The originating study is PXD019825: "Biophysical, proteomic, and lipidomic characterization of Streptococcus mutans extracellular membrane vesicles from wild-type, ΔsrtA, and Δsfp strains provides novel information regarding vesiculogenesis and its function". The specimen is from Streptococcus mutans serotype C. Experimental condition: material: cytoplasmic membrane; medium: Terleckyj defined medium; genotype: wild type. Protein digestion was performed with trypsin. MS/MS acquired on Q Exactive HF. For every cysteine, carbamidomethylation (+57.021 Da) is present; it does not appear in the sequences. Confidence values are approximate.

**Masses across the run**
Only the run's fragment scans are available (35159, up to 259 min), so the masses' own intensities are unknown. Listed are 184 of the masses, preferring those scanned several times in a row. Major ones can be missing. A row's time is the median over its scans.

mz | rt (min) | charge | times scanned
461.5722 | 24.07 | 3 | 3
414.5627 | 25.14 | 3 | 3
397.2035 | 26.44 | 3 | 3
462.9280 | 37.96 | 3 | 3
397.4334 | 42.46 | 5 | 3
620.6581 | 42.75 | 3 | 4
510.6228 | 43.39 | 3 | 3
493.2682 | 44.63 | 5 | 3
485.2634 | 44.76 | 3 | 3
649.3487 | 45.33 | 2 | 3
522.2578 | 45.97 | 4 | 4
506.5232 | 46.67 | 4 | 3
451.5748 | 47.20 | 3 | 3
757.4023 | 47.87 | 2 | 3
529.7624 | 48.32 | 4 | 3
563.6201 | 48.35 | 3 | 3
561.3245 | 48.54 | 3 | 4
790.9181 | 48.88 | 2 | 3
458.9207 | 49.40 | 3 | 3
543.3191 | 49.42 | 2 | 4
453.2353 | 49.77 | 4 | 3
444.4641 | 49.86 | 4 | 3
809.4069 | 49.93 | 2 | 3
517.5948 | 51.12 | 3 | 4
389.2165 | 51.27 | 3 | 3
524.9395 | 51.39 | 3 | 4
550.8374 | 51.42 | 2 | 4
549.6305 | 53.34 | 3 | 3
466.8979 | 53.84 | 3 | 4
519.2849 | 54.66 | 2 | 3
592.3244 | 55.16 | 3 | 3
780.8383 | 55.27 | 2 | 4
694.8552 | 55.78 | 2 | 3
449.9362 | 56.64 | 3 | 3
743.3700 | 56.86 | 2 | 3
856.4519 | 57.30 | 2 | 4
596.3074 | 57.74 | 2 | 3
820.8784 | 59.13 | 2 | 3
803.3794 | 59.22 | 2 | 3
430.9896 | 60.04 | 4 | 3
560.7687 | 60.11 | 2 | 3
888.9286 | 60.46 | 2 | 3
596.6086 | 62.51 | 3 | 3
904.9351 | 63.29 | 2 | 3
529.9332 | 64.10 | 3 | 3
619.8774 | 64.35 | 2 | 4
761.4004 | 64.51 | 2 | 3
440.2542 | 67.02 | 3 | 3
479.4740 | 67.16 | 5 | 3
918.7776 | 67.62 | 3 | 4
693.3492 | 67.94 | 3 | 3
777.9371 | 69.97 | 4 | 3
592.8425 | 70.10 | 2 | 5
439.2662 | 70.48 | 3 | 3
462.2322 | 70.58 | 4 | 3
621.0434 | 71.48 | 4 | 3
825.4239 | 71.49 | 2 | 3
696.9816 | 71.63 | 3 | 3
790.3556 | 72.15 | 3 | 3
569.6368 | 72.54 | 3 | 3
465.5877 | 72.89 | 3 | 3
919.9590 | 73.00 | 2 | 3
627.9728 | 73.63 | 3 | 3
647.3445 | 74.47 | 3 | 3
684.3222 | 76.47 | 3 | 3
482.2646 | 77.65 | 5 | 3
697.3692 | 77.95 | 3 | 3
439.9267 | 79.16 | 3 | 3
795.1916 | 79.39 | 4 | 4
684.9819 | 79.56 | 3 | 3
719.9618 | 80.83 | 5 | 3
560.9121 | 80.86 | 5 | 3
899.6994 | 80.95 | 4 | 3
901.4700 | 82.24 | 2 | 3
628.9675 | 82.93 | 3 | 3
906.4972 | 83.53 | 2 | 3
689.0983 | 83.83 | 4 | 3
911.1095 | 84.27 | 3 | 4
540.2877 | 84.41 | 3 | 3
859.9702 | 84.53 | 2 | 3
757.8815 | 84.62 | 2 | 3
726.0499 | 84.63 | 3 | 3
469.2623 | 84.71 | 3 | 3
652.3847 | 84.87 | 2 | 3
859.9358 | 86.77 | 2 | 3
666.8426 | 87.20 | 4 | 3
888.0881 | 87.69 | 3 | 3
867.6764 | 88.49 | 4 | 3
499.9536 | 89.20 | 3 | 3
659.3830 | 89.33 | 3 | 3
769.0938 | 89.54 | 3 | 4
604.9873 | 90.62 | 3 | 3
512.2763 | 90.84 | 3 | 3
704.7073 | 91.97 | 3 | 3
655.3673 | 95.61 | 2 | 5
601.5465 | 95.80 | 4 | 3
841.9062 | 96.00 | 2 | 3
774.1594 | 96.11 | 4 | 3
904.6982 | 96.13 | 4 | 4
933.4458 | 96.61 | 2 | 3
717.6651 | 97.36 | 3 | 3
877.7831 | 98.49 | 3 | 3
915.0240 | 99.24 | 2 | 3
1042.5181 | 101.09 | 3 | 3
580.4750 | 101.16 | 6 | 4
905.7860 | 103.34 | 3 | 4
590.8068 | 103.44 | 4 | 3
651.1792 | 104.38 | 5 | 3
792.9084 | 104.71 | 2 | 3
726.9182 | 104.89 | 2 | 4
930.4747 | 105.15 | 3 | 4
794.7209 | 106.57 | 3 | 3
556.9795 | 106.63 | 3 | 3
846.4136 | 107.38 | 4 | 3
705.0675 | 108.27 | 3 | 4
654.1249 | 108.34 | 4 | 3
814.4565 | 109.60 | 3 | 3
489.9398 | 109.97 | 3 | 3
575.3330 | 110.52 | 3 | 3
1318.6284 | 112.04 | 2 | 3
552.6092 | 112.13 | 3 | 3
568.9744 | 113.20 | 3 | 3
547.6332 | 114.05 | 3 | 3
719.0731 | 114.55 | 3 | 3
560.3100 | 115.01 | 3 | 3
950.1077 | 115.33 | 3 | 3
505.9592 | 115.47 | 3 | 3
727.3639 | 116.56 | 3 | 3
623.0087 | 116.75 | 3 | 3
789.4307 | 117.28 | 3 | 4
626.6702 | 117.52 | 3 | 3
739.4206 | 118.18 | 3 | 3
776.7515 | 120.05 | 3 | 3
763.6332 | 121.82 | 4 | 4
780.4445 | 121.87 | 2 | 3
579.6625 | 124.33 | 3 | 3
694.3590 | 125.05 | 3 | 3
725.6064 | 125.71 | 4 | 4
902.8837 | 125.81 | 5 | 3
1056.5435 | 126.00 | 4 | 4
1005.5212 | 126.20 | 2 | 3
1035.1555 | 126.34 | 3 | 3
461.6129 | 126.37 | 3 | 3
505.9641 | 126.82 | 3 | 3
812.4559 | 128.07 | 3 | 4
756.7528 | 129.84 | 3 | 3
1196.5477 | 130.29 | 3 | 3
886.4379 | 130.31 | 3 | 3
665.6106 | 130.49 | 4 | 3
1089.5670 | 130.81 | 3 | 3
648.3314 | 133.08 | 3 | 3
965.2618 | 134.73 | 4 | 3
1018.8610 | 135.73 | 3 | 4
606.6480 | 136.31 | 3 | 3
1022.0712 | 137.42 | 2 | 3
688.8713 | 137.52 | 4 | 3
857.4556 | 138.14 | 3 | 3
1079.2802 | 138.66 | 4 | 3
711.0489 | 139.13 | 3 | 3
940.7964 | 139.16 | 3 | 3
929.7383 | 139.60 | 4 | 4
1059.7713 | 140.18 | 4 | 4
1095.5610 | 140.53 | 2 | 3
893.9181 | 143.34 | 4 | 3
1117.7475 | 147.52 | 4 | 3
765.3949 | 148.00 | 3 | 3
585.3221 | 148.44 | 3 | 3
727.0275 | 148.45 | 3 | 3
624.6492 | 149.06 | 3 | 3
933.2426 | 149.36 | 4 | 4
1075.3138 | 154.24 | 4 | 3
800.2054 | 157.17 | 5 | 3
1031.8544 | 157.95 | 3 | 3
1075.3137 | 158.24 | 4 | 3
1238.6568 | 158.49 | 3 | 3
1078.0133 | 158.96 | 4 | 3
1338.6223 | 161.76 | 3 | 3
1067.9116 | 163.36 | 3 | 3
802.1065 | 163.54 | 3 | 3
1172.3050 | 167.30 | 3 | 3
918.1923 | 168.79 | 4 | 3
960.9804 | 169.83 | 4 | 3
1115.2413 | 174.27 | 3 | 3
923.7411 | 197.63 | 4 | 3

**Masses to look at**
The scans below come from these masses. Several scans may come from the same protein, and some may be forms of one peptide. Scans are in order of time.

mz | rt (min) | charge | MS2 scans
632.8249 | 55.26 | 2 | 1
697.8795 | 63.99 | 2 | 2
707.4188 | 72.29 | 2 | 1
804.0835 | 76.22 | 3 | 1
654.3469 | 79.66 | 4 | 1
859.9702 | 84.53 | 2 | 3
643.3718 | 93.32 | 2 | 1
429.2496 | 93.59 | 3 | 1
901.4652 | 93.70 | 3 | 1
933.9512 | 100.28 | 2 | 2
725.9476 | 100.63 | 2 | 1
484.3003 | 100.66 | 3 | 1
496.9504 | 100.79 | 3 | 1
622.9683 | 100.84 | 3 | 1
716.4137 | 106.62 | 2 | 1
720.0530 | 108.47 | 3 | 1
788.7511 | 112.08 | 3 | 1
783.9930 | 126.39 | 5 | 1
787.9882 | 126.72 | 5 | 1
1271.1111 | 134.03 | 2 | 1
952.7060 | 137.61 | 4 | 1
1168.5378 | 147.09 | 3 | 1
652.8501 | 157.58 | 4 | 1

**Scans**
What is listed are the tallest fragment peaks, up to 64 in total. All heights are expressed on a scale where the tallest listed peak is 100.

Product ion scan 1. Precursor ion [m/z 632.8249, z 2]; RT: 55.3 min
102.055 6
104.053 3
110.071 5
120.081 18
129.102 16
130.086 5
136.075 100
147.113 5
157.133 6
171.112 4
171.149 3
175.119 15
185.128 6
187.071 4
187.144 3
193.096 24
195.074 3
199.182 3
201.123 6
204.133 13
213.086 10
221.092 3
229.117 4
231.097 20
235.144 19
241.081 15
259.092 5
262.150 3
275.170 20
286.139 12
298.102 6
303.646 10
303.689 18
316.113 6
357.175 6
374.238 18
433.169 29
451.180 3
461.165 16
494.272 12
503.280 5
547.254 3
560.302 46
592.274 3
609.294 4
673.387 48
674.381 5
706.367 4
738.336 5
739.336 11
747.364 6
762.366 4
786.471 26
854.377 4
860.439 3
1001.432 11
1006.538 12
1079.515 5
Fragment annotation: y1 +K at 147.113, y2 +G at 204.133, y3 +A at 275.170, y4 +V at 374.238, y5 +E at 503.280, y6 +G at 560.302, y7 +I at 673.387, y8 +I at 786.471, b2 +EE at 259.092, b3 +G at 316.113, b7 at 762.366, y1-H2O at 129.102, y1-NH3 at 130.086, b2-H2O at 241.081, b3-H2O at 298.102, b4-H2O at 461.165, a1 at 102.055, a2 at 231.097, int(IG) at 171.112, int(EG) at 187.071, int(GY-CO) at 193.096, int(EV-CO) at 201.123, int(GY) at 221.092, int(EV) at 229.117, int(GEV) at 286.139, int(GEVA) at 357.175, imm(Y) at 136.075
Best candidate: EEGYIIGEVAGK
Estimated confidence: confident
Source protein: Putative ribose-phosphate pyrophosphokinase 2 (prs2, Q8DU94)

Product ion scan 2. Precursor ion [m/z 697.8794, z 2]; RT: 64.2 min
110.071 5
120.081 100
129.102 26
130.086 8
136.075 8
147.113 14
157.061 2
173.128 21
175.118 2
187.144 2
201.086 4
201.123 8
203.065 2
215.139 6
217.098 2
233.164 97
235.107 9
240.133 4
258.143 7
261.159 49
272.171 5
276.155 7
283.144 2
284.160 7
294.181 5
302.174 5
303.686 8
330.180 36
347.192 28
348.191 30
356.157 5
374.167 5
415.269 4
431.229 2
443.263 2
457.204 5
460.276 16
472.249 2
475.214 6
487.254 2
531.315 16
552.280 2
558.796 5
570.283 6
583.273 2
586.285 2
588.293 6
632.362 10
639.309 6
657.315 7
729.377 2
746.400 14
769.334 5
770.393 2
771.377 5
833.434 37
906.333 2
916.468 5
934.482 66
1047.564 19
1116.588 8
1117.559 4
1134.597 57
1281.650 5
Fragment annotation: y1 +K at 147.113, y2 +E at 276.155, y3 +A at 347.192, y4 +I at 460.276, y5 +A at 531.315, y6 +T at 632.362, y7 +N at 746.400, y8 +S at 833.434, y9 +T at 934.482, y10 +L at 1047.564, y11 +S at 1134.597, b2 +LF at 261.159, b3 +S at 348.191, y1-H2O at 129.102, y1-NH3 at 130.086, y2-H2O at 258.143, y7-NH3 at 729.377, y9-H2O at 916.468, y11-H2O at 1116.588, y11-H2O(2+) at 558.796, b3-H2O at 330.180, b4-H2O at 443.263, a2 at 233.164, int(SL-CO) at 173.128, int(LT-CO) at 187.144, int(AE) at 201.086, int(SL) at 201.123, int(LT) at 215.139, int(FS-H2O) at 217.098, int(FS) at 235.107, int(SNTA) at 374.167, imm(F) at 120.081
Best candidate: LFSLTSNTAIAEK
Estimated confidence: confident
Source protein: Putative ribose-phosphate pyrophosphokinase 2 (prs2, Q8DU94)

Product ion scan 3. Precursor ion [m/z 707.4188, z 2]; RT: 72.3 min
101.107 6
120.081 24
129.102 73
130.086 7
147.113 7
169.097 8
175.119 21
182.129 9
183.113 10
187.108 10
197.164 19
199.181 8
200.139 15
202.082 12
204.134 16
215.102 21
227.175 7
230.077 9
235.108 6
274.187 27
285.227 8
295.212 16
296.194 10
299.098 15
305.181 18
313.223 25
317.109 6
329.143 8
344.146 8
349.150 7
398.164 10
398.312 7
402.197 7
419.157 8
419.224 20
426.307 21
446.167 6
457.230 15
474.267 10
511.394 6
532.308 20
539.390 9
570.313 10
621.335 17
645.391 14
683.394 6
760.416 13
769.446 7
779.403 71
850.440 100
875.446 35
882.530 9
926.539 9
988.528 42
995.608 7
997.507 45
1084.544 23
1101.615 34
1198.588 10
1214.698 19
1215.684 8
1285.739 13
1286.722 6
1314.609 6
Fragment annotation: y1 +K at 147.113, y2 +G at 204.134, y3 +T at 305.181, y4 +N at 419.224, y5 +L at 532.308, y6 +I at 645.391, y7 +D at 760.416, y8 +D at 875.446, y9 +I at 988.528, y10 +L at 1101.615, y11 +I at 1214.698, y12 +A at 1285.739, b2 +KA at 200.139, b3 +I at 313.223, b4 +L at 426.307, b5 +I at 539.390, b7 +DD at 769.446, b8 +I at 882.530, b9 +L at 995.608, y1-H2O at 129.102, y1-NH3 at 130.086, y2-NH3 at 187.108, y4-NH3 at 402.197, b2-H2O at 182.129, b2-NH3 at 183.113, b3-H2O at 295.212, b3-NH3 at 296.194, a1 at 101.107, a3 at 285.227, a4 at 398.312, a5 at 511.394, int(IDD) at 344.146, int(LIDD) at 457.230
Best candidate: KAILIDDILNTGK
Estimated confidence: confident
Source protein: Putative ribose-phosphate pyrophosphokinase 2 (prs2, Q8DU94)
Probable second peptide in the scan: VDNSFAASFAEVR [z=2] - y1 at 175.119, b2 at 215.102, y2 at 274.187, b3 at 329.143, y4 at 474.267, y5 at 621.335, y7 at 779.403, y8 at 850.440, y9 at 997.507, y10 at 1084.544, y11 at 1198.588

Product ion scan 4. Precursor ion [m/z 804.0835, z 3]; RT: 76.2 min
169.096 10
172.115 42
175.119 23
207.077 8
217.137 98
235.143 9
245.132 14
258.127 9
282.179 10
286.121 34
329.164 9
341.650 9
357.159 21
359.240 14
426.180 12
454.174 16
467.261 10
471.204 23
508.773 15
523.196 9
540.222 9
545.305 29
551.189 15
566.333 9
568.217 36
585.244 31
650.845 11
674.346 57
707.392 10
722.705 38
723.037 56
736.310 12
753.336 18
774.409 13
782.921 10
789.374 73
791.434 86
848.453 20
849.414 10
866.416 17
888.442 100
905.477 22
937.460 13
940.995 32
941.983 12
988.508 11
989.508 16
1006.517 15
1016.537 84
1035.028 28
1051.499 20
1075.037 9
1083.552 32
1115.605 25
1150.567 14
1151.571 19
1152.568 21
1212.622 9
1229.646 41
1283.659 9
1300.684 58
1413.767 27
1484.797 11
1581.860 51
Fragment annotation: y1 +R at 175.119, y3 +IA at 359.240, y5 +GE at 545.305, y6 +E at 674.346, y7 +D at 789.374, y8 +V at 888.442, y9 +K at 1016.537, y9(2+) at 508.773, y10 +V at 1115.605, y11 +N at 1229.646, y12 +A at 1300.684, y12(2+) at 650.845, y13 +L at 1413.767, y13(2+) at 707.392, y14 +A at 1484.797, y15 +P at 1581.860, y15(2+) at 791.434, y16(2+) +N at 848.453, y17(2+) +N at 905.477, y18(2+) +A at 940.995, y19(2+) +M at 1006.517, y20(2+) +G at 1035.028, y21(2+) +P at 1083.552, y21(3+) at 722.705, b2 +MI at 245.132, y6-NH3(2+) at 329.164, y11-NH3 at 1212.622, y12-NH3 at 1283.659, y15-NH3(2+) at 782.921, y21-NH3(2+) at 1075.037, a2 at 217.137, int(PA) at 169.096, int(PAL) at 282.179, int(PGM) at 286.121, int(PGMA) at 357.159, int(PALAN) at 467.261, int(PGMAN) at 471.204, int(PALANV) at 566.333, int(PGMANN) at 585.244, y21(3+) 13C at 723.037
Best candidate: MIPGMANNPALANVKVDEGEIAR
Estimated confidence: probable
Source protein: Signal recognition particle protein (ffh, Q54431)

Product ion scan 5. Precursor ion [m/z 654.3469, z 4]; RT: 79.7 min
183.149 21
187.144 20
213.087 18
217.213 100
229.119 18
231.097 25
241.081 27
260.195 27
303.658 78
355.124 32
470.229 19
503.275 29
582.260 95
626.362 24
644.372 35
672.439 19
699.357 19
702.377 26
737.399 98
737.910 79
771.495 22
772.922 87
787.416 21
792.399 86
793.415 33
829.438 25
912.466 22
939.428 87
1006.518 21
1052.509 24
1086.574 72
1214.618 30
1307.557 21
Fragment annotation: y2 +LK at 260.195, y4 +DQ at 503.275, y11(2+) at 644.372, y13(2+) +AD at 737.399, y14(2+) +A at 772.922, b2-H2O at 241.081, b3-H2O at 355.124, b5-H2O at 582.260, b7-H2O at 792.399, b8-H2O at 939.428, b9-CH4SO at 1006.518, b9-H2O at 1052.509, a2 at 231.097, int(DI) at 229.119
Best candidate: EENARPLM(+15.99)IAADIYRPAAIDQLK
Estimated confidence: possible
Source protein: Signal recognition particle protein (ffh, Q54431), if the peptide is right

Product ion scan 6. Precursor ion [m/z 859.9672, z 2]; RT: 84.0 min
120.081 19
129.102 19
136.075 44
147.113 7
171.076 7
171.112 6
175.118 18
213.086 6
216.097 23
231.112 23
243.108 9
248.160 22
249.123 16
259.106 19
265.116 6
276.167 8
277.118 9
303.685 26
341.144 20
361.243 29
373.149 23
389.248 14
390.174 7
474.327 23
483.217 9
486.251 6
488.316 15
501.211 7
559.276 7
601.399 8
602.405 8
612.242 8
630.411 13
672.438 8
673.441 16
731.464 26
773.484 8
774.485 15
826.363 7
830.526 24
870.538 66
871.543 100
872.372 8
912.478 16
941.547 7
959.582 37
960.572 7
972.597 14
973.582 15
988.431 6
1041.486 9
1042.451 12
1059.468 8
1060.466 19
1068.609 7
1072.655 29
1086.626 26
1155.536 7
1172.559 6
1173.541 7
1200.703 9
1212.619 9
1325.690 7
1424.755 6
Fragment annotation: y1 +K at 147.113, y2 +T at 248.160, y3 +L at 361.243, y4 +I at 474.327, y6 +GV at 630.411, y7 +T at 731.464, y8 +V at 830.526, y9 +E at 959.582, y10 +L at 1072.655, y11 +Q at 1200.703, b2 +EF at 277.118, y1-H2O at 129.102, b2-H2O at 259.106, b3-H2O at 373.149, b4-H2O at 501.211, b7-NH3 at 872.372, a2 at 249.123, int(FNQ) at 390.174, imm(F) at 120.081
Best candidate: EFNQQLEVTGVILTK
Estimated confidence: confident
Source protein: Signal recognition particle protein (ffh, Q54431)

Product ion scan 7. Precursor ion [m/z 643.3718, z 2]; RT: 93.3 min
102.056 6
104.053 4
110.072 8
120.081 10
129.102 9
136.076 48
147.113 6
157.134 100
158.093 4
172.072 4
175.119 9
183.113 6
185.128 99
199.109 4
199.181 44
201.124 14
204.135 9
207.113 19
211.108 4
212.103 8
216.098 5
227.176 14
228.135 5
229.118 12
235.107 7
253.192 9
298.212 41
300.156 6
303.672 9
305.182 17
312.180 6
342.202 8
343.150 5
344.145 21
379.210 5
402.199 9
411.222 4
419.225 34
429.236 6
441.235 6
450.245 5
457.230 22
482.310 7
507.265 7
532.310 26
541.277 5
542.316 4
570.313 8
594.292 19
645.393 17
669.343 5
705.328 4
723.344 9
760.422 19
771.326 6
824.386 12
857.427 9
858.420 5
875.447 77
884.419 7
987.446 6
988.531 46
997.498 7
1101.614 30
Against scan 3, the neutral mass is about 128.09 Da lighter. The peaks in common include that scan's y3, y4, y5, y6, y7, y8, y9 and y10. Moved by the same mass: that scan's b3 to 185.128 (b2 here), b4 to 298.212 (b3 here).
Fragment annotation: y1 +K at 147.113, y2 +G at 204.135, y3 +T at 305.182, y4 +N at 419.225, y5 +L at 532.310, y6 +I at 645.393, y7 +D at 760.422, y8 +D at 875.447, y9 +I at 988.531, y10 +L at 1101.614, b2 +AI at 185.128, b3 +L at 298.212, y1-H2O at 129.102, y4-NH3 at 402.199, y8-NH3 at 858.420, a2 at 157.134, int(IL-CO) at 199.181, int(ID-CO) at 201.124, int(NT) at 216.098, int(IL) at 227.176, int(LN) at 228.135, int(ID) at 229.118, int(LID) at 342.202, int(IDD) at 344.145, int(LIDD) at 457.230
Best candidate: AILIDDILNTGK
Estimated confidence: confident
Source protein: Putative ribose-phosphate pyrophosphokinase 2 (prs2, Q8DU94)
Probable second peptide in the scan: GNPTLEVEVYTESGAFGR [z=3] - b2 at 172.072, y1 at 175.119, y3 at 379.210, y4 at 450.245, y5 at 507.265, y7 at 723.344, y8 at 824.386

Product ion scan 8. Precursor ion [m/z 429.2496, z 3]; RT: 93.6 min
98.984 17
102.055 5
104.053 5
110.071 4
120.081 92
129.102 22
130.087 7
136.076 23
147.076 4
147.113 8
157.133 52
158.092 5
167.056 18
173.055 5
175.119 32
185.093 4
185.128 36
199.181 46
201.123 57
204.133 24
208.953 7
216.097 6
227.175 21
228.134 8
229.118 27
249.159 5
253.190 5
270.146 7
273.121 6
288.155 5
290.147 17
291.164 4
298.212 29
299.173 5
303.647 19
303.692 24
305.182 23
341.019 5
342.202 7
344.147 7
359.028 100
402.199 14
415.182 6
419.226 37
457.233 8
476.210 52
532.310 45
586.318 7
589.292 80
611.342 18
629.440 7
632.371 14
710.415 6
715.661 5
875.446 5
Same neutral mass as scan 7, at another charge and at about the same time. The peaks in common include that scan's b2, b3, y1, y2, y3, y4, y5 and y8.
Fragment annotation: y1 +K at 147.113, y2 +G at 204.133, y3 +T at 305.182, y4 +N at 419.226, y5 +L at 532.310, y8 +DDI at 875.446, b2 +AI at 185.128, b3 +L at 298.212, y1-H2O at 129.102, y1-NH3 at 130.087, y3-NH3 at 288.155, y4-NH3 at 402.199, a2 at 157.133, int(NTG) at 273.121, int(LID) at 342.202, int(IDD) at 344.147, int(LIDD) at 457.233
Best candidate: AILIDDILNTGK
Estimated confidence: confident
Source protein: Putative ribose-phosphate pyrophosphokinase 2 (prs2, Q8DU94)

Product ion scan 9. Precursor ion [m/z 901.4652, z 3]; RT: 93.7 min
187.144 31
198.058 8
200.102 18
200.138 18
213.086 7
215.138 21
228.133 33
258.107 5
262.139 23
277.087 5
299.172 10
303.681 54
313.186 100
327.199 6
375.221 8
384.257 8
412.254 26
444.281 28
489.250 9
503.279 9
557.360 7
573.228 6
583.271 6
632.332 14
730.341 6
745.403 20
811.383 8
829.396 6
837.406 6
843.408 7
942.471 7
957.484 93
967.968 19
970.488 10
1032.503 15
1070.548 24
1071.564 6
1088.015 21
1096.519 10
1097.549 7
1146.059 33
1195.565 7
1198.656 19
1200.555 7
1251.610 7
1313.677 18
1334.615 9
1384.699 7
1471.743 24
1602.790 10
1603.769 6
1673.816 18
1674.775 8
Fragment annotation: y2 +DK at 262.139, y3 +I at 375.221, y4 +Q at 503.279, y5 +E at 632.332, y6 +I at 745.403, y8 +PD at 957.484, y9 +L at 1070.548, y10 +K at 1198.656, y11 +D at 1313.677, y12 +A at 1384.699, y13 +S at 1471.743, y14 +M at 1602.790, y15 +A at 1673.816, y15(2+) at 837.406, y17(2+) +NF at 967.968, y18(2+) +E at 1032.503, y19(2+) +Q at 1096.519, y20(2+) +V at 1146.059, b3 +LAQ at 313.186, b4 +V at 412.254, y7-NH3 at 843.408, y19-NH3(2+) at 1088.015, b18-H2O(2+) at 970.488, a4 at 384.257, int(AQ) at 200.102, int(QV-CO) at 200.138, int(PD) at 213.086, int(QV) at 228.133, int(QE) at 258.107, int(AQV) at 299.172, int(QVV) at 327.199, int(PDIEQ) at 583.271
Best candidate: LAQVVQENFAMSADKLPDIEQIDK
Estimated confidence: confident
Source protein: Signal peptidase II (IGS65_000460, A0AAX1K2R2)

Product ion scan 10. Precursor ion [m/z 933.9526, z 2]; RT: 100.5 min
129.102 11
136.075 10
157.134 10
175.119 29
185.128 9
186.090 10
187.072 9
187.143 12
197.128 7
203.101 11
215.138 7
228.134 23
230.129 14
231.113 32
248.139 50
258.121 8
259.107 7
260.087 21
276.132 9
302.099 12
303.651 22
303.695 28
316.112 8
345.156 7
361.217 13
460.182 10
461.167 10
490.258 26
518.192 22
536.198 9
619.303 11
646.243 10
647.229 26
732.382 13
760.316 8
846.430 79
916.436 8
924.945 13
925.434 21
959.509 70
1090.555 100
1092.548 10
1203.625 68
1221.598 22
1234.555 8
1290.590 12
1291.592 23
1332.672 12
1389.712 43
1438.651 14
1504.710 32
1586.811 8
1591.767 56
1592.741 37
Fragment annotation: y1 +R at 175.119, y3 +SV at 361.217, y4 +E at 490.258, y5 +E at 619.303, y6 +I at 732.382, y7 +N at 846.430, y8 +I at 959.509, y9 +M at 1090.555, y10 +I at 1203.625, y11 +E at 1332.672, y12 +G at 1389.712, y13 +D at 1504.710, y14 +S at 1591.767, b2 +QF at 276.132, b2-H2O at 258.121, b2-NH3 at 259.107, b3-H2O at 345.156, b4-H2O at 460.182, b4-NH3 at 461.167, b5-NH3 at 518.192, b6-H2O at 646.243, b6-NH3 at 647.229, b7-NH3 at 760.316, a2 at 248.139, p-H2O(2+) at 924.945, p-NH3(2+) at 925.434, int(GE) at 187.072, int(IN) at 228.134, int(SDG) at 260.087
Best candidate: QFSDGEIMINIEESVR
Estimated confidence: confident
Source protein: Putative ribose-phosphate pyrophosphokinase 2 (prs2, Q8DU94)

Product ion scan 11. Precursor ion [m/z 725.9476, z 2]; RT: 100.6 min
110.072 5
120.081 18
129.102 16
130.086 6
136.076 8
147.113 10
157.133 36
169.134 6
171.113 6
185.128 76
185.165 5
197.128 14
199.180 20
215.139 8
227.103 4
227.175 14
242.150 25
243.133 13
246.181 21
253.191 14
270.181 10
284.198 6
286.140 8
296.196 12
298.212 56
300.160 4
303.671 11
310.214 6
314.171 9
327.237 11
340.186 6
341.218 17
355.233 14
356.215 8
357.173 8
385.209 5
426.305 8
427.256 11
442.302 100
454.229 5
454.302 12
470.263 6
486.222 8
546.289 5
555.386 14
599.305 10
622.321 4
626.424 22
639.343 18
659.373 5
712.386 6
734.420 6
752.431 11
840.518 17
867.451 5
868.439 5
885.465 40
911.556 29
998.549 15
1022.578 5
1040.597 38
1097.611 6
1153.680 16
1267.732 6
Fragment annotation: y1 +K at 147.113, y2 +V at 246.181, y4 +PV at 442.302, y5 +L at 555.386, y6 +A at 626.424, y8 +DV at 840.518, y9 +A at 911.556, y10 +E at 1040.597, y11 +L at 1153.680, b2 +LA at 185.128, b3 +L at 298.212, y1-H2O at 129.102, y1-NH3 at 130.086, y3-H2O at 327.237, y10-H2O at 1022.578, a2 at 157.133, int(PV-CO) at 169.134, int(VA) at 171.113, int(PV) at 197.128, int(LL-CO) at 199.180, int(LE-CO) at 215.139, int(LL) at 227.175, int(LE) at 243.133, int(VAL) at 284.198, int(ADV) at 286.140, int(PVV) at 296.196, int(LPV) at 310.214, int(LEA) at 314.171, int(LLE) at 356.215, int(ALLE) at 427.256
Best candidate: LALLEADVALPVVK
Estimated confidence: confident
Source protein: Signal recognition particle protein (ffh, Q54431)

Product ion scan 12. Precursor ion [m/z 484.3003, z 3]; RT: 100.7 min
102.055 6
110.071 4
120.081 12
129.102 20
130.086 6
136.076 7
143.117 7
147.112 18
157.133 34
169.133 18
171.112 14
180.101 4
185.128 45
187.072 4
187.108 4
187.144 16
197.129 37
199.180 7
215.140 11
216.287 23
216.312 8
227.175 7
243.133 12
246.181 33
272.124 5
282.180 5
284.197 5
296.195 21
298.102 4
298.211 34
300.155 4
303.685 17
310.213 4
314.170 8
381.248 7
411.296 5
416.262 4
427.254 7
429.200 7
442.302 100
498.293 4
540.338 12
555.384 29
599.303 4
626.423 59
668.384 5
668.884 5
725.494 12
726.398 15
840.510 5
The same neutral mass as scan 11, in a different charge state and at about the same time. The peaks in common include that scan's b2, b3, y1, y2, y4, y5, y6 and y8.
Fragment annotation: y1 +K at 147.112, y2 +V at 246.181, y4 +PV at 442.302, y5 +L at 555.384, y6 +A at 626.423, y7 +V at 725.494, y8 +D at 840.510, b2 +LA at 185.128, b3 +L at 298.211, b4 +L at 411.296, b5 +E at 540.338, b7 +AD at 726.398, y1-H2O at 129.102, y1-NH3 at 130.086, a2 at 157.133, int(VA-CO) at 143.117, int(PV-CO) at 169.133, int(VA) at 171.112, int(AD) at 187.072, int(PV) at 197.129, int(LL-CO) at 199.180, int(LE-CO) at 215.140, int(LL) at 227.175, int(LE) at 243.133, int(ALP) at 282.180, int(VAL) at 284.197, int(PVV) at 296.195, int(LPV) at 310.213, int(LEA) at 314.170, int(VALP) at 381.248, int(ALLE) at 427.254, int(LEAD) at 429.200, imm(E) at 102.055
Best candidate: LALLEADVALPVVK
Estimated confidence: confident
Source protein: Signal recognition particle protein (ffh, Q54431)

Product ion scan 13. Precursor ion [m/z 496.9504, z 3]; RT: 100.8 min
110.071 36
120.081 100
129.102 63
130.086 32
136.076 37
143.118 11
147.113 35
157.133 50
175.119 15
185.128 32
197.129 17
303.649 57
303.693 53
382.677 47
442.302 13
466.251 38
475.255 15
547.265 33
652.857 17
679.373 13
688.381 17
Fragment annotation: y1 +K at 147.113, y4 +PVV at 442.302, y9(2+) at 475.255, y12(2+) +LLE at 652.857, y13(2+) +A at 688.381, b2 +LA at 185.128, y1-H2O at 129.102, y1-NH3 at 130.086, y9-H2O(2+) at 466.251, y13-H2O(2+) at 679.373, a2 at 157.133
Best candidate: LALLEADVALPVVK with a calcium ion in place of two protons (+37.947 Da) (unlocalised)
Estimated confidence: possible
Source protein: Signal recognition particle protein (ffh, Q54431), if the peptide is right

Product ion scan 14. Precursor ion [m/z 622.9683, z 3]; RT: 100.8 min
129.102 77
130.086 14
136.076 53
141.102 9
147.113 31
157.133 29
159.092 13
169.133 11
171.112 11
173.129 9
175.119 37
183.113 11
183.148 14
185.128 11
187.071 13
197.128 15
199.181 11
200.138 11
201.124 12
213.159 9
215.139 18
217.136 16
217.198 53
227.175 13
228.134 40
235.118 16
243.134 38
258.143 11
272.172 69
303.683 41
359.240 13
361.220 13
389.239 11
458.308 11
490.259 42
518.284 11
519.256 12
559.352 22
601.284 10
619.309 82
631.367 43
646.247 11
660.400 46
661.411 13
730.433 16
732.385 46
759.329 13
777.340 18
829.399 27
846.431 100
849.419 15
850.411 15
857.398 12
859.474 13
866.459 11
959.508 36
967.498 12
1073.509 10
The same neutral mass as scan 10, in a different charge state and at about the same time. The peaks in common include scan 10's y1, y3, y4, y5, y6, y7 and y8.
Fragment annotation: y1 +R at 175.119, y3 +SV at 361.220, y4 +E at 490.259, y5 +E at 619.309, y6 +I at 732.385, y7 +N at 846.431, y8 +I at 959.508, b7 at 777.340, y5-H2O at 601.284, y7-NH3 at 829.399, b6-H2O at 646.247, b7-H2O at 759.329
Best candidate: QFSDGEIMINIEESVR
Estimated confidence: confident
Source protein: Putative ribose-phosphate pyrophosphokinase 2 (prs2, Q8DU94)

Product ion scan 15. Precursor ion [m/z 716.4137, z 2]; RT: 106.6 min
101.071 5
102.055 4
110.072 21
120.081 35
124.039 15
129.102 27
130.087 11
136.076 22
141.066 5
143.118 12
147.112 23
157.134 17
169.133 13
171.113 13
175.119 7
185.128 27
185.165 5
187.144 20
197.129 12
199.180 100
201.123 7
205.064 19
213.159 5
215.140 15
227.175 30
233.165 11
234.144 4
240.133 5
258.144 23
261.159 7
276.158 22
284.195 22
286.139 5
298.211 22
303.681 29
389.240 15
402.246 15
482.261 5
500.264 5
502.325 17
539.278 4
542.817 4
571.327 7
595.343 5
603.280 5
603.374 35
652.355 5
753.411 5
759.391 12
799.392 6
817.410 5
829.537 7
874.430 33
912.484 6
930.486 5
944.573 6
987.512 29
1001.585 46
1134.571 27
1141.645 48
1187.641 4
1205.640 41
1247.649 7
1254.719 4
Fragment annotation: y1 +K at 147.112, y2 +E at 276.158, y3 +I at 389.240, y4 +L at 502.325, y5 +T at 603.374, y7 +LL at 829.537, y8 +D at 944.573, y9 +G at 1001.585, y11 +GM(+15.99) at 1205.640, b2 +IL at 227.175, b3 +G at 284.195, b6 +M(+15.99)GD at 603.280, b9 +LLT at 930.486, y1-H2O at 129.102, y1-NH3 at 130.087, y2-H2O at 258.144, y11-CH4SO at 1141.645, y11-H2O at 1187.641, b9-H2O at 912.484, a2 at 199.180, int(LG-CO) at 143.118, int(LG) at 171.113, int(LT-CO) at 187.144, int(LT-H2O) at 197.129, int(GM(+15.99)) at 205.064, int(LT) at 215.140, int(GDL) at 286.139, imm(E) at 102.055
Best candidate: ILGM(+15.99)GDLLTLIEK
Estimated confidence: probable
Source protein: Signal recognition particle protein (ffh, Q54431)

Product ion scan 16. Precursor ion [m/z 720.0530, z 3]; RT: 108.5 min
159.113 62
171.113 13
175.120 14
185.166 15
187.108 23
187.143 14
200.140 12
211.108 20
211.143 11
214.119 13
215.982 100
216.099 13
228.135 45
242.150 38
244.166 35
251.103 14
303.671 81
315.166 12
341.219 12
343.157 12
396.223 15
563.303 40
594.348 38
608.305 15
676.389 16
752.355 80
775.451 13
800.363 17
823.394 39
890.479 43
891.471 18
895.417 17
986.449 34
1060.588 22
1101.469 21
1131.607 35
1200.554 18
Fragment annotation: y5 at 563.303, y6 +I at 676.389, y7 +V at 775.451, y8 +D at 890.479, y10 +GI at 1060.588, y11 +A at 1131.607, b2 +VN at 214.119, b3 +T at 315.166, b8 at 800.363, b9-H2O at 895.417, int(IAG) at 242.150
Best candidate: VNTQN(+0.98)GQGIIAGIDVISETVK picked at isotope +1
Estimated confidence: likely
Source protein: Signal peptidase II (IGS65_000460, A0AAX1K2R2), if the peptide is right

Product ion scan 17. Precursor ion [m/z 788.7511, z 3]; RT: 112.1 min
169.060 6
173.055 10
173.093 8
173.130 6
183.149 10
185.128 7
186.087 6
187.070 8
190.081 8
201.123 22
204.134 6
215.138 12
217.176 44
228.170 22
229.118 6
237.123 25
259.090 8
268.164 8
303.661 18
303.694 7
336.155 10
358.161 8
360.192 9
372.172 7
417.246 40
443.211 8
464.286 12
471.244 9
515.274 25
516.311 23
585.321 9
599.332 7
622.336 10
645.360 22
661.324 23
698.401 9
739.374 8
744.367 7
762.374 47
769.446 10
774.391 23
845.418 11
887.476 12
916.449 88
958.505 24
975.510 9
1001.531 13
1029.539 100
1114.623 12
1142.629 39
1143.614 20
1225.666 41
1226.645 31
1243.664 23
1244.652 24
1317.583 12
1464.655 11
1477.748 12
Fragment annotation: y2 +NG at 190.081, y4 +KV at 417.246, y5 +V at 516.311, y6 +E at 645.360, y7 +E at 774.391, y8 +L at 887.476, y9 +A at 958.505, b5 at 661.324, b6 +T at 762.374, b8 +PG at 916.449, b9 +L at 1029.539, b9(2+) at 515.274, b10 +L at 1142.629, b11 +T at 1243.664, b11(2+) at 622.336, b13 +YA at 1477.748, b13(2+) at 739.374, y2-NH3 at 173.055, y9-NH3(2+) at 471.244, b6-H2O at 744.367, b11-H2O at 1225.666, b11-NH3 at 1226.645, a9 at 1001.531, a10 at 1114.623, int(AL) at 185.128, int(EV-CO) at 201.123, int(LT) at 215.138, int(VK) at 228.170, int(EV) at 229.118, int(EE) at 259.090, int(PGL) at 268.164, int(TYA) at 336.155, int(EEV) at 358.161, int(LEE) at 372.172, int(ALEE) at 443.211
Best candidate: VRFEETPGLLTYALEEVKVNG
Estimated confidence: confident
Source protein: Signal peptidase II (IGS65_000460, A0AAX1K2R2)

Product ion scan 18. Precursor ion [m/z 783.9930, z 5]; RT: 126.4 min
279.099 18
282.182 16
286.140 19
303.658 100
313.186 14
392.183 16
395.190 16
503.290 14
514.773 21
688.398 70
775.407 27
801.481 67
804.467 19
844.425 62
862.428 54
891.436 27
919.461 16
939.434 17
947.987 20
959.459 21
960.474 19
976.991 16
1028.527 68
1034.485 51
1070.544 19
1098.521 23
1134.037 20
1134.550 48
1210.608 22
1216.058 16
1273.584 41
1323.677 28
Fragment annotation: y7 at 688.398, y8 +I at 801.481, y17(2+) at 919.461, y18(2+) +D at 976.991, y19(2+) +D at 1034.485, y20(2+) +Q at 1098.521, y21(2+) +A at 1134.037, b8 at 862.428, b8-H2O at 844.425, int(API) at 282.182, int(GEV) at 286.140, int(LAQ) at 313.186, int(YLD) at 392.183
Best candidate: SLAQYLDAPIAIIDYAQDDDSSREEGYIIGEVAGKK picked at isotope +2
Estimated confidence: possible
Source protein: Putative ribose-phosphate pyrophosphokinase 2 (prs2, Q8DU94), if the peptide is right

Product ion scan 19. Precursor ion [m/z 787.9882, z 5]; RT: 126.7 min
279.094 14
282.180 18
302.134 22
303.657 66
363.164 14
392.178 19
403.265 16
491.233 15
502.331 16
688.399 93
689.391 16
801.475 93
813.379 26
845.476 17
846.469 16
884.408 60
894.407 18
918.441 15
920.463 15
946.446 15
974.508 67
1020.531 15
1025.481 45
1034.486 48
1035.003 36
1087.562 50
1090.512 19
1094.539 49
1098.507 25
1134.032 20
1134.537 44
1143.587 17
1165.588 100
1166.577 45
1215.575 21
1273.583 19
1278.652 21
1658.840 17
Fragment annotation: y4 at 403.265, y5 +V at 502.331, y7 +GE at 688.399, y8 +I at 801.475, y19(2+) at 1034.486, y20(2+) +Q at 1098.507, y21(2+) +A at 1134.032, y22(2+) +Y at 1215.575, b7 at 813.379, b8 +A at 884.408, b10 +PI at 1094.539, b11 +A at 1165.588, b12 +I at 1278.652, y19-H2O(2+) at 1025.481, int(DY) at 279.094, int(API) at 282.180, int(AQY) at 363.164, int(IDY) at 392.178, y21(2+) 13C at 1134.537
Best candidate: SLAQYLDAPIAIIDYAQDDDSSREEGYIIGEVAGKK plus a sodium ion in place of a proton (+21.982 Da), site not determined
Estimated confidence: possible
Source protein: Putative ribose-phosphate pyrophosphokinase 2 (prs2, Q8DU94), if the peptide is right

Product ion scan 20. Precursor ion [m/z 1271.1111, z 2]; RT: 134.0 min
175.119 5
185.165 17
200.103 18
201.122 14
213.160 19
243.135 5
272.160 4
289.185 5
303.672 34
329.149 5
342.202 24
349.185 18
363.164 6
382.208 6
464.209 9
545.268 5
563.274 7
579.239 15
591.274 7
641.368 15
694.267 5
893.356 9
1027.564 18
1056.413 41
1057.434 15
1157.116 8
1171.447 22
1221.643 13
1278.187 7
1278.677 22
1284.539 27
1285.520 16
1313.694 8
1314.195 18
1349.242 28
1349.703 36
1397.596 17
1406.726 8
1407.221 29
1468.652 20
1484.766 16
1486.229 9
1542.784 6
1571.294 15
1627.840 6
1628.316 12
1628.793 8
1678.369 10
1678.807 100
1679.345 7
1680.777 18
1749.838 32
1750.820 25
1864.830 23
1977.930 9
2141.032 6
Fragment annotation: y1 +R at 175.119, y3 +SS at 349.185, y4 +D at 464.209, y5 +D at 579.239, y6 +D at 694.267, y8 +AQ at 893.356, y9 +Y at 1056.413, y10 +D at 1171.447, y11 +I at 1284.539, y12 +I at 1397.596, y13 +A at 1468.652, y15 +PI at 1678.807, y16 +A at 1749.838, y17 +D at 1864.830, y18 +L at 1977.930, y19 +Y at 2141.032, b2 +SL at 201.122, b3 +A at 272.160, b5 +QY at 563.274, b4-H2O at 382.208, b5-H2O at 545.268, int(AQ) at 200.103, int(IID) at 342.202, int(AQY) at 363.164
Best candidate: SLAQYLDAPIAIIDYAQDDDSSR picked at isotope +1
Estimated confidence: confident
Source protein: Putative ribose-phosphate pyrophosphokinase 2 (prs2, Q8DU94)

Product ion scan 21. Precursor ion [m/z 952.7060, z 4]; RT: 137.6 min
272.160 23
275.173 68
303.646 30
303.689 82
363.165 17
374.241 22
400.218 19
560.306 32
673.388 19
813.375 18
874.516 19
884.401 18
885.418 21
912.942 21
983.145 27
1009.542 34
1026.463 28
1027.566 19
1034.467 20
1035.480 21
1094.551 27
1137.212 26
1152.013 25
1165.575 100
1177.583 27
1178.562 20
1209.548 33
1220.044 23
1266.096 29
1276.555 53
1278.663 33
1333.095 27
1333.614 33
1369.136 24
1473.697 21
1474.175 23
Fragment annotation: y3 +AGK at 275.173, y4 +V at 374.241, y6 +GE at 560.306, y7 +I at 673.388, y17(2+) at 912.942, y19(2+) +QD at 1034.467, b3 +SLA at 272.160, b4 +Q at 400.218, b7 +YLD(+21.98) at 813.375, b8 +A at 884.401, b10 +PI at 1094.551, b11 +A at 1165.575, b12 +I at 1278.663, int(AQY) at 363.165
Best candidate: SLAQYLDAPIAIIDYAQDDDSSREEGYIIGEVAGK, carrying a sodium ion in place of a proton (+21.982 Da) at an undetermined site
Estimated confidence: possible
Source protein: Putative ribose-phosphate pyrophosphokinase 2 (prs2, Q8DU94), if the peptide is right

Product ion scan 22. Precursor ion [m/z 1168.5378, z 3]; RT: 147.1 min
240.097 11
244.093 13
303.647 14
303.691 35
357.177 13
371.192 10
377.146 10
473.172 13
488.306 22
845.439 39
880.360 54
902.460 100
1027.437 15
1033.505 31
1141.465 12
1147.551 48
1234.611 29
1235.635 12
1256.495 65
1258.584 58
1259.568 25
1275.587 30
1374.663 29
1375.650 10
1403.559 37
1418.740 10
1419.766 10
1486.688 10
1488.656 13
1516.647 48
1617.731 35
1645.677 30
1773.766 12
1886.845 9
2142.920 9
Fragment annotation: y4 at 488.306, y7 +PME at 845.439, y8 +G at 902.460, y9 +M at 1033.505, y10 +N at 1147.551, y11 +Q at 1275.587, y12 +V at 1374.663, y14 +DQ at 1617.731, b7 at 880.360, b8 +F at 1027.437, b9 +N at 1141.465, b10 +D at 1256.495, b11 +F at 1403.559, b12 +I at 1516.647, b13 +E at 1645.677, b14 +Q at 1773.766, b15 +L at 1886.845, y11-NH3 at 1258.584, a12 at 1488.656, int(EN) at 244.093, int(QLD) at 357.177, int(IEQ) at 371.192, int(DFN) at 377.146
Best candidate: MRENSFDFNDFIEQLDQVQNMGPMEDILK
Estimated confidence: confident
Source protein: a variant or close relative of Signal recognition particle protein (ffh, Q54431)

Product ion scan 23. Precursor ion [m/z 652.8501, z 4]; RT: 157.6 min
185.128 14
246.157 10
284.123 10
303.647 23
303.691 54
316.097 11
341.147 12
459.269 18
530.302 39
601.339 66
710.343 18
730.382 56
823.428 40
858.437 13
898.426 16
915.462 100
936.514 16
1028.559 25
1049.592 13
Fragment annotation: y2 +AR at 246.157, y4 +NV at 459.269, y5 +A at 530.302, y6 +A at 601.339, y7 +E at 730.382, y8 +Q at 858.437, y9 +G at 915.462, y10 +I at 1028.559, b2 +AL at 185.128, b7 at 710.343, b8 +I at 823.428, b9 +L at 936.514, b10 +L at 1049.592, y9-NH3 at 898.426, int(PNE) at 341.147
Best candidate: ALANPNEILLVVDSMIGQEAANVAR
Estimated confidence: confident
Source protein: Signal recognition particle protein (ffh, Q54431)

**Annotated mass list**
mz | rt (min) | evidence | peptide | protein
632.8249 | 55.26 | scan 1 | EEGYIIGEVAGK | prs2
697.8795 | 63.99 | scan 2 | LFSLTSNTAIAEK | prs2
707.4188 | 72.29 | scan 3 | KAILIDDILNTGK | prs2
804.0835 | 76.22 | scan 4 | MIPGMANNPALANVKVDEGEIAR | ffh
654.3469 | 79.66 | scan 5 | EENARPLM(+15.99)IAADIYRPAAIDQLK (uncertain) | ffh, if the peptide is right
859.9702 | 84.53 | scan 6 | EFNQQLEVTGVILTK | ffh
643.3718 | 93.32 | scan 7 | AILIDDILNTGK | prs2
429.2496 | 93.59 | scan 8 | AILIDDILNTGK | prs2
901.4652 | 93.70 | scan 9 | LAQVVQENFAMSADKLPDIEQIDK | Signal peptidase II (A0AAX1K2R2)
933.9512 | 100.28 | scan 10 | QFSDGEIMINIEESVR | prs2
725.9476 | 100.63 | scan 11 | LALLEADVALPVVK | ffh
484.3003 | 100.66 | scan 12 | LALLEADVALPVVK | ffh
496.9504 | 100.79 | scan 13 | LALLEADVALPVVK and a calcium ion in place of two protons (+37.947 Da), position not fixed by the fragments (only a guess) | ffh, if the peptide is right
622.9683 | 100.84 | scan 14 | QFSDGEIMINIEESVR | prs2
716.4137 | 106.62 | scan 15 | ILGM(+15.99)GDLLTLIEK | ffh
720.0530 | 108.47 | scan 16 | VNTQN(+0.98)GQGIIAGIDVISETVK picked at isotope +1 (uncertain) | Signal peptidase II (A0AAX1K2R2), if the peptide is right
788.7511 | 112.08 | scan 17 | VRFEETPGLLTYALEEVKVNG | Signal peptidase II (A0AAX1K2R2)
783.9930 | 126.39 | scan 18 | SLAQYLDAPIAIIDYAQDDDSSREEGYIIGEVAGKK picked at isotope +2 (uncertain) | prs2, if the peptide is right
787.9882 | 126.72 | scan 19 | SLAQYLDAPIAIIDYAQDDDSSREEGYIIGEVAGKK with a sodium ion in place of a proton (+21.982 Da); the site is not settled (only a guess) | prs2, if the peptide is right
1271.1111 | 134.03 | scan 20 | SLAQYLDAPIAIIDYAQDDDSSR picked at isotope +1 | prs2
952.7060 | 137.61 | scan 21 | SLAQYLDAPIAIIDYAQDDDSSREEGYIIGEVAGK, carrying a sodium ion in place of a proton (+21.982 Da) at an undetermined site (only a guess) | prs2, if the peptide is right
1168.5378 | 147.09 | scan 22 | MRENSFDFNDFIEQLDQVQNMGPMEDILK | a variant or close relative of ffh
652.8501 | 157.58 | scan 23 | ALANPNEILLVVDSMIGQEAANVAR | ffh

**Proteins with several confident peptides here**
- Scans 1, 2, 3, 7, 8, 10, 14 and 20: 6 peptides of Putative ribose-phosphate pyrophosphokinase 2 (prs2, Q8DU94). These scans cover residues 12-24, 40-55 and 186-233 of its 326 residues. Scans 18, 19 and 21 may belong here too.
- Scans 4, 6, 11, 12, 15, 22 and 23: 6 peptides of Signal recognition particle protein (ffh, Q54431) or of its close relatives. Scans 5 and 13 may belong here too.
- Scans 9 and 17: 2 peptides of Signal peptidase II (IGS65_000460, A0AAX1K2R2). These scans cover residues 40-63 and 248-268 of its 268 residues. Scan 16 may belong here too.